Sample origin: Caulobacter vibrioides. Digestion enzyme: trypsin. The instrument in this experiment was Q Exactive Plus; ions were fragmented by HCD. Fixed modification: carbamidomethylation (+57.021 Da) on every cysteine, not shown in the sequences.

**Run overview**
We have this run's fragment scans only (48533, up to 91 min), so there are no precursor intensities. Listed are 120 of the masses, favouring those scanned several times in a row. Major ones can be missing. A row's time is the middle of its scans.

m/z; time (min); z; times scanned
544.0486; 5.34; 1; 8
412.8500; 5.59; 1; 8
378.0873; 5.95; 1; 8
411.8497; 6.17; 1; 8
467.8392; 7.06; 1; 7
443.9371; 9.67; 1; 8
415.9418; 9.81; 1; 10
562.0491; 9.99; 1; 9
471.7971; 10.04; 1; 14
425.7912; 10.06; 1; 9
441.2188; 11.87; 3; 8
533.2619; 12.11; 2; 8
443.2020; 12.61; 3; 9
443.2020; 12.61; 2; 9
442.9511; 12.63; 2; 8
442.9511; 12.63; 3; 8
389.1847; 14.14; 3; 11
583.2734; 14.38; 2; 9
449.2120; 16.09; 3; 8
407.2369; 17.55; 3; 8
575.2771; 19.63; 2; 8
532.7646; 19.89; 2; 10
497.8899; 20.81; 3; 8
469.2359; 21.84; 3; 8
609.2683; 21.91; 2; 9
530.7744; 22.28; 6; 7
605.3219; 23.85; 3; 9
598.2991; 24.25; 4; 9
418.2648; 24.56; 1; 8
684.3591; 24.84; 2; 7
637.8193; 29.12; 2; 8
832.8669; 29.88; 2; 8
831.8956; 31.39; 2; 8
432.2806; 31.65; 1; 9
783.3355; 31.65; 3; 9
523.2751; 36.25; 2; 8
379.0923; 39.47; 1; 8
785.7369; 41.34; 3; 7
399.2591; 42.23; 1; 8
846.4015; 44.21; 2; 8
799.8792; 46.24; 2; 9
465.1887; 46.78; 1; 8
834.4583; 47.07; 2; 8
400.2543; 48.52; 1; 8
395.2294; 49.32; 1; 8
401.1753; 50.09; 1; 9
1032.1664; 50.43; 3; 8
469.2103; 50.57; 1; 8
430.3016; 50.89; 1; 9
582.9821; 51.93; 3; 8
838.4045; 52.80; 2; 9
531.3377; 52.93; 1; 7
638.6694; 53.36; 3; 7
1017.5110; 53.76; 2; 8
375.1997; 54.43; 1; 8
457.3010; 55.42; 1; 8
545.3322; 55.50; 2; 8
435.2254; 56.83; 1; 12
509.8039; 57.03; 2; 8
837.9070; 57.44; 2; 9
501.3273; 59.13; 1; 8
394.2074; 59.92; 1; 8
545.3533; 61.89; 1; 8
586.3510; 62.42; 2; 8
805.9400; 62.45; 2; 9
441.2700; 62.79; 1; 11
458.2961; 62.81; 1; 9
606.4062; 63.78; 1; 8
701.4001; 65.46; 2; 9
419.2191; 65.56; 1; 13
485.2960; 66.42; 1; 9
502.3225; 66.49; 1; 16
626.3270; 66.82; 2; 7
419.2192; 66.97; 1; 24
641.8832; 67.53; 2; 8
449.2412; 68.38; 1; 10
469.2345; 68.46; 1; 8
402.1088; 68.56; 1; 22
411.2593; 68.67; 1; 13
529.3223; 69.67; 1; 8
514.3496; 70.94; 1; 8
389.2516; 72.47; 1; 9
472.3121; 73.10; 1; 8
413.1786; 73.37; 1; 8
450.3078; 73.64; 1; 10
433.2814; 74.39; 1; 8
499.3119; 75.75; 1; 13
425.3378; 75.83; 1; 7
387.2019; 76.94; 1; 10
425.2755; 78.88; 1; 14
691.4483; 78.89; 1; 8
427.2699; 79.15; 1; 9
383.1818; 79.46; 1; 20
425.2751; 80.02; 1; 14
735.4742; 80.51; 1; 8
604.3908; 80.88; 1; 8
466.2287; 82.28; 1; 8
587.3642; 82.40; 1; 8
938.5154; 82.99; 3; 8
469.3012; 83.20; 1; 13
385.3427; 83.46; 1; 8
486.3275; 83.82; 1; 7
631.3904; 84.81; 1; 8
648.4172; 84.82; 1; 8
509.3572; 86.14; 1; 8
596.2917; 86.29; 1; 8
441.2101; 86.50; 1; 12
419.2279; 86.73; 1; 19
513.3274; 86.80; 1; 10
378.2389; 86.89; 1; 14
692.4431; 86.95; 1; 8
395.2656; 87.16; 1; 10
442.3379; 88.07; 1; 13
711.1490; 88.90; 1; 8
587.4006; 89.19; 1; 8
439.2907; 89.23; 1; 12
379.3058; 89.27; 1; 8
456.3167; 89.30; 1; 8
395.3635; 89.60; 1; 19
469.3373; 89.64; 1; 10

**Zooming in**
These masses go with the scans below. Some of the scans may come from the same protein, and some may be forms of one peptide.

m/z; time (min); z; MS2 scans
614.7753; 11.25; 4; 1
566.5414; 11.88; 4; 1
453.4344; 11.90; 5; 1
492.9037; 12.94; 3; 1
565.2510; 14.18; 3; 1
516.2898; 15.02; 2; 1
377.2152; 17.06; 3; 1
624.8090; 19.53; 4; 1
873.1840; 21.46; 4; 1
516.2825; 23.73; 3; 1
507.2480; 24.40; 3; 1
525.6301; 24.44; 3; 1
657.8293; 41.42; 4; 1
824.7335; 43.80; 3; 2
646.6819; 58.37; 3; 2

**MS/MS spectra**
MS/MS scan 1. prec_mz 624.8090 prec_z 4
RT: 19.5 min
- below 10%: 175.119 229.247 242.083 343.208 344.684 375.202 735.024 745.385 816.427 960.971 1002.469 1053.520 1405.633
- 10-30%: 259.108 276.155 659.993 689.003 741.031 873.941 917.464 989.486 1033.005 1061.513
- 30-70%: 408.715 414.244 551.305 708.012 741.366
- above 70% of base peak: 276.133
Leading candidate: FQVGSGSSSYARPAVADAGHHAPAR (99%)
Peaks accounted for:
b2: 276.133
y22+++: 708.012
y8++: 408.715
y5: 551.305
y4: 414.244
y21+++: 689.003
y22++: 1061.513
y20+++: 659.993
b2-NH3: 259.108
y17++: 873.941
y20++: 989.486
y18++: 917.464
y23+++: 741.031
y5++: 276.155
y21++: 1033.005
y3: 343.208
y6++: 344.684
y19++: 960.971
y8: 816.427
y1: 175.119
y7: 745.385
b3: 375.202

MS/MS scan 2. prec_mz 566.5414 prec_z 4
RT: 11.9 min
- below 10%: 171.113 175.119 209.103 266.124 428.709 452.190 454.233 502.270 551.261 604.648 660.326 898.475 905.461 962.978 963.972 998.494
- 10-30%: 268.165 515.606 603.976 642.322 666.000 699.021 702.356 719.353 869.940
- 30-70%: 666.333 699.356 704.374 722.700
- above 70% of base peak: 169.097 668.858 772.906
Leading candidate: PAVADAGHHAPARNPVAEQQAR (99%)
Peaks accounted for:
y12++: 668.858
b2: 169.097
y14++: 772.906
y13++: 704.374
y20+++ iso1: 699.356
y19+++ iso1: 666.333
y21+++: 722.700
y17+++: 603.976
y20+++: 699.021
y19+++: 666.000
y6: 702.356
b3: 268.165
b8: 719.353
y16++: 869.940
y14+++: 515.606
y18+++: 642.322
int AV: 171.113
y19++: 998.494
int AGH: 266.124
y8: 898.475
y1: 175.119
y18++: 962.978
int HA: 209.103
b9++: 428.709
y17++: 905.461
y4: 502.270
b5: 454.233

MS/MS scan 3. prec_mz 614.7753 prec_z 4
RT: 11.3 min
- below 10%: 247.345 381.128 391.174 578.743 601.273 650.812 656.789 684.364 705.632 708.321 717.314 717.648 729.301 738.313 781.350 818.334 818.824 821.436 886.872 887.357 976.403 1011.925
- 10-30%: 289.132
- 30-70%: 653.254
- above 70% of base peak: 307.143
Leading candidate: KAAAENVHCYGVNTCKGSSDCK (99%)
Peaks accounted for:
y2: 307.143
y6: 653.254
y2-H2O: 289.132
b7: 684.364
y7: 781.350
b20+++ iso1: 717.648
y19+++: 729.301
b12++: 650.812
b11++: 601.273
y10++: 578.743
y14++: 818.334
y15++: 886.872
y13++: 738.313
b8: 821.436
y18+++: 705.632
b20+++: 717.314
y12++: 656.789
y7++: 391.174

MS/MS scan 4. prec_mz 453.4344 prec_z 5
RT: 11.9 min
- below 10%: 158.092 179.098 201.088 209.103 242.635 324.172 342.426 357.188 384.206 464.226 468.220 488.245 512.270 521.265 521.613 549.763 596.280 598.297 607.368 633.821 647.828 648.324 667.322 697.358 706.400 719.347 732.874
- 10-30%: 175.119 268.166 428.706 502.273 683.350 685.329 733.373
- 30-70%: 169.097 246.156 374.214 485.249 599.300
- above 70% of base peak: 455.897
Same neutral mass as scan 2, at another charge and at about the same time. Shared peaks include that scan's b2, b3, b8, b9++, y1 and y4.
Leading candidate: PAVADAGHHAPARNPVAEQQAR (99%)
Peaks accounted for:
b14+++: 455.897
b2: 169.097
y3: 374.214
y2: 246.156
y4-NH3: 485.249
y1: 175.119
y4: 502.273
b9++: 428.706
b3: 268.166
y6-NH3: 685.329
y3-NH3: 357.188
b8: 719.347
b16+++: 521.265
b15+++: 488.245
y1-NH3: 158.092
int HA: 209.103
y3-NH3++: 179.098
b10++: 464.226
int AE: 201.088

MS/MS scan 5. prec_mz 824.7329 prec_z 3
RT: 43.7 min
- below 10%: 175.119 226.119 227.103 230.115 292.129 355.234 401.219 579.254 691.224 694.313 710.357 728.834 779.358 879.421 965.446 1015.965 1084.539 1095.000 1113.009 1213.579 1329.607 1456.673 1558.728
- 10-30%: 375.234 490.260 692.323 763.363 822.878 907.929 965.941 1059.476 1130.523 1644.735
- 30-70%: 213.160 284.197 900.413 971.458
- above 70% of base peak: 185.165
Leading candidate: VIAASTDGLSTGADEIAHASDDLSR (99%)
Peaks accounted for:
a2: 185.165
b2: 213.160
b3: 284.197
y9: 971.458
y8: 900.413
y16++: 822.878
y7: 763.363
y18++: 907.929
y16: 1644.735
y3: 375.234
y6: 692.323
y23++: 1130.523
y4: 490.260
y21++: 1059.476
y22++: 1095.000
y15++: 779.358
y10: 1084.539
y19++: 965.446
b4: 355.234
y14: 1456.673
y14++: 728.834
y11: 1213.579
y17++: 879.421
y20++: 1015.965
y1: 175.119
int AAS: 230.115

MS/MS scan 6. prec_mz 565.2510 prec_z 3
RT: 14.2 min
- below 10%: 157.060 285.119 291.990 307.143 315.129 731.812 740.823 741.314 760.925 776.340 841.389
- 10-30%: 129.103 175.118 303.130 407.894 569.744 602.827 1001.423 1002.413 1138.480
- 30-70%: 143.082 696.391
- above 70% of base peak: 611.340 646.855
Leading candidate: AAAENVHCYGVNTCK (90%)
Peaks accounted for:
b2: 143.082
y8: 1001.423
y9: 1138.480
y9++: 569.744
y1-H2O: 129.103
y7: 841.389
int AEN: 315.129
y13++: 776.340
y12++: 740.823
y12-H2O++: 731.812
y2: 307.143

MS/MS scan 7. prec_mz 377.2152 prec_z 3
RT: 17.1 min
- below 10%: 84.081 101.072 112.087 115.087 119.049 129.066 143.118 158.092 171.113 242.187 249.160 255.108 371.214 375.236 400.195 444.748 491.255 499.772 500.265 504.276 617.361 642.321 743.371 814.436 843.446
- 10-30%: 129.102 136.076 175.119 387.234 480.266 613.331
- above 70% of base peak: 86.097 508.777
Leading candidate: LGADRIETVR (99%)
Peaks accounted for:
Imm-L/I: 86.097
y9++: 508.777
y1: 175.119
y8++: 480.266
y6++: 387.234
b2: 171.113
y5: 617.361
y4: 504.276
int GA-CO: 101.072
y3: 375.236
a2: 143.118
int GA: 129.066
y9-NH3++: 500.265
y7++: 444.748
Imm-R-NH3: 112.087
y1-NH3: 158.092
y9-H2O++: 499.772
precursor-H2O+++: 371.214
int GADR: 400.195

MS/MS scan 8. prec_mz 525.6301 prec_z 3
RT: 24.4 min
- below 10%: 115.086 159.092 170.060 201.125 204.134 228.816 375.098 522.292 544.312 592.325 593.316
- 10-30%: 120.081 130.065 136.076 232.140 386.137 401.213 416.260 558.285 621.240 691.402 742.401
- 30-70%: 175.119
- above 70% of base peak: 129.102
Leading candidate: KSINDIAAATDKLSK (60%)
Peaks accounted for:
y1-H2O: 129.102
b5: 558.285
b7: 742.401
y6: 691.402

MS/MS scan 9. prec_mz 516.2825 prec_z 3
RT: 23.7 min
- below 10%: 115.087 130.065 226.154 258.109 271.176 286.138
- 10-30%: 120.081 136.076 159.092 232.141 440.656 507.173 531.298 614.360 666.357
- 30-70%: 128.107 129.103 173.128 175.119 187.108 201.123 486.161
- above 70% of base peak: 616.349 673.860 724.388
Leading candidate: VTDGIYRQPASALR (90%)
Peaks accounted for:
y12++: 673.860
y11++: 616.349
y13++: 724.388
a2: 173.128
y1: 175.119
b2: 201.123
y6: 614.360
Imm-Y: 136.076
y9++: 531.298
y2-NH3: 271.176
int DGI: 286.138

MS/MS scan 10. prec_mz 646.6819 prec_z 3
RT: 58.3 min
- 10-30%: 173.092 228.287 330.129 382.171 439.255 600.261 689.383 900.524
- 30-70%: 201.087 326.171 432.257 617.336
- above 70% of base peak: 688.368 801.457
Leading candidate: AEEAAGAPLDIVIANAGVTR (90%)
Peaks accounted for:
y8: 801.457
y7: 688.368
b2: 201.087
int PLD: 326.171
y6: 617.336
y4: 432.257
a2: 173.092
b7: 600.261
y9: 900.524
int PLDI: 439.255
b3: 330.129

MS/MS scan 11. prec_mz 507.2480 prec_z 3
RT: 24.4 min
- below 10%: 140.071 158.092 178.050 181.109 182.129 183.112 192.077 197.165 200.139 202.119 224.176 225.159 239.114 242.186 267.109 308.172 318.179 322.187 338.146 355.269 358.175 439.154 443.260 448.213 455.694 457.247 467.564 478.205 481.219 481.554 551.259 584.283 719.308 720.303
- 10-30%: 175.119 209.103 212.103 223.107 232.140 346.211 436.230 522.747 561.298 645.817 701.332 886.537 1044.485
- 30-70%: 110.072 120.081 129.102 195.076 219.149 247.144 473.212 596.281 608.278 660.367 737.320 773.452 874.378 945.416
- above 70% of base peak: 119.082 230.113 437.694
Leading candidate: TQVFVAHEGDNFR (99%)
Peaks accounted for:
b2: 230.113
y7++: 437.694
Imm-F: 120.081
y6: 737.320
int VF: 247.144
Imm-H: 110.072
int VF-CO: 219.149
y8: 945.416
y5: 608.278
y7: 874.378
y8++: 473.212
y10++: 596.281
y3: 436.230
y9++: 522.747
int AH: 209.103
y1: 175.119
y9: 1044.485
y11++: 645.817
b2-H2O: 212.103
y12-NH3++: 701.332
int VFV: 346.211
int AH-CO: 181.109
int HE: 267.109
a2: 202.119
y6-H2O: 719.308
int AHE: 338.146
y2: 322.187
int FVA: 318.179
y4: 551.259
int VAH: 308.172
int HE-CO: 239.114
y1-NH3: 158.092
int HEGD: 439.154
Likely also present: KLIVLSEGR [z=2] - y2 232.140, b2 242.186, b3 355.269, y4 448.213, y5 561.298, y6 660.367, y7 773.452, y8 886.537

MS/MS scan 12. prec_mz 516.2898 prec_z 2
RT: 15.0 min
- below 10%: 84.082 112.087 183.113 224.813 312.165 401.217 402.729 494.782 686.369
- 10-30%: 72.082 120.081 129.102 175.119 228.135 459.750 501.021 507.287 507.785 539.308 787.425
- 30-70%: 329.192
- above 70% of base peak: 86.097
Leading candidate: LNTFARPGR (98%)
Peaks accounted for:
Imm-L/I: 86.097
y3: 329.192
y1: 175.119
b2: 228.135
y8++: 459.750
y5-NH3: 539.308
precursor-H2O++: 507.287
y7-NH3: 787.425
Imm-F: 120.081
b6-NH3: 686.369
y7++: 402.729
Imm-R-NH3: 112.087
y3-NH3: 312.165

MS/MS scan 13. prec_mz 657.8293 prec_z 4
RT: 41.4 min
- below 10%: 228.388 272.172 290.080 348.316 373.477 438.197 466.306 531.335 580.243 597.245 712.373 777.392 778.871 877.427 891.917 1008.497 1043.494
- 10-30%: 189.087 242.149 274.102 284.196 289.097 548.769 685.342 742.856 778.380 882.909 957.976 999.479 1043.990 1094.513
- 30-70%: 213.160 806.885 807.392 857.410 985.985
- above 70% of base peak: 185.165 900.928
Against scan 5, the neutral mass is about 156.11 Da heavier. Shared peaks include scan 5's b2 and b3. Shifted by that mass, divided by the ion's charge: scan 5's y3 to 531.335 (y4 here), y14++ to 806.885 (y15++ here), y15++ to 857.410 (y16++ here), y16++ to 900.928 (y17++ here), y18++ to 985.985 (y19++ here).
Leading candidate: VIAASTDGLSTGADEIAHASDDLSRR (90%)
Peaks accounted for:
a2: 185.165
y17++: 900.928
y15++ iso1: 807.392
b2: 213.160
y15++: 806.885
y19++: 985.985
y16++: 857.410
b3: 284.196
y12++: 685.342
int ST: 189.087
y14++: 778.380
int TDG: 274.102
y13++: 742.856
y17-H2O++: 891.917
y20++: 1043.494
y4: 531.335

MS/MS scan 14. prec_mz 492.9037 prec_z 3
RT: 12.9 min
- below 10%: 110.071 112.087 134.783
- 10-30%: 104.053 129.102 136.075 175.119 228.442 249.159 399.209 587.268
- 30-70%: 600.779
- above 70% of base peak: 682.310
Leading candidate: IYVRDDGAGMSHR (90%)
Peaks accounted for:
y12++: 682.310
y11++: 600.779
y1: 175.119
Imm-Y: 136.075
y5: 587.268
a2: 249.159
y3: 399.209
Imm-M: 104.053
Imm-H: 110.071
Imm-R-NH3: 112.087

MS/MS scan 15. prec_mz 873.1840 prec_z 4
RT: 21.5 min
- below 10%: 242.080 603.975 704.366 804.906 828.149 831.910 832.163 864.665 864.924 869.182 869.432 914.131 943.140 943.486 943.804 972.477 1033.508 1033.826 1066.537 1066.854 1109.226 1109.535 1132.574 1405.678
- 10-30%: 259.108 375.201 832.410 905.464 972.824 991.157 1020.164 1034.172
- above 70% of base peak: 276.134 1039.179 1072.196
Compared with scan 1, the neutral mass is about 993.50 Da heavier. The peaks in common include that scan's b2 and b3. Shifted by that mass, divided by the ion's charge: that scan's y8++ to 905.464 (y17++ here), y20+++ to 991.157 (y29+++ here), y21+++ to 1020.164 (y30+++ here), y22+++ to 1039.179 (y31+++ here), y23+++ to 1072.196 (y32+++ here).
Leading candidate: FQVGSGSSSYARPAVADAGHHAPARNPVAEQQAR (60%)
Peaks accounted for:
b2: 276.134
y32+++: 1072.196
y31+++: 1039.179
y17++: 905.464
b2-NH3: 259.108
y30+++: 1020.164
b3: 375.201
y29+++: 991.157
y13++: 704.366
y26+++: 914.131
y17+++: 603.975
y27+++: 943.140
y27-NH3++: 1405.678

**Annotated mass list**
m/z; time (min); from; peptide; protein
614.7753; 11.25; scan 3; KAAAENVHCYGVNTCKGSSDCK; Silver efflux pump (A0A0H3CDN1)
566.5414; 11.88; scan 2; PAVADAGHHAPARNPVAEQQAR; mcpA
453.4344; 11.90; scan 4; PAVADAGHHAPARNPVAEQQAR; mcpA
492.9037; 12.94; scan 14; IYVRDDGAGMSHR; HATPase superfamily protein (A0A0H3C7A1)
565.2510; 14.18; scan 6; AAAENVHCYGVNTCK; Silver efflux pump (A0A0H3CDN1)
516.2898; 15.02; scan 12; LNTFARPGR; mcpA
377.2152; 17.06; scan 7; LGADRIETVR; Two-component response regulator (A0A0H3CBM5)
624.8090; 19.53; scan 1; FQVGSGSSSYARPAVADAGHHAPAR; mcpA
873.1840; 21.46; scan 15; FQVGSGSSSYARPAVADAGHHAPARNPVAEQQAR (uncertain); mcpA, if the peptide is right
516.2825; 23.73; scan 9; VTDGIYRQPASALR; HATPase superfamily protein (A0A0H3C7A1)
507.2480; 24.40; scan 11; TQVFVAHEGDNFR; CCNA_02087
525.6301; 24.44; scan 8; KSINDIAAATDKLSK (uncertain); mcpA, if the peptide is right
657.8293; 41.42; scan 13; VIAASTDGLSTGADEIAHASDDLSRR; mcpA
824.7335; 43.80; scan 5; VIAASTDGLSTGADEIAHASDDLSR; mcpA
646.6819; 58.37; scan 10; AEEAAGAPLDIVIANAGVTR; 3-oxoacyl-[acyl-carrier-protein] reductase (A0A0H3C8Q3)

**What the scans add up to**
- Scans 1, 2, 4, 5, 12 and 13: 5 peptides of Chemoreceptor McpA (mcpA, Q00986). These scans cover residues 350-375 and 596-638 of its 657 residues. Scans 8 and 15 may belong here too.
- Scans 3 and 6: 2 peptides of Silver efflux pump (CCNA_03001, A0A0H3CDN1). These scans cover residues 37-58 of its 94 residues.
- Scans 9 and 14: 2 peptides of HATPase superfamily protein (CCNA_01083, A0A0H3C7A1). These scans cover residues 46-59 and 85-97 of its 663 residues.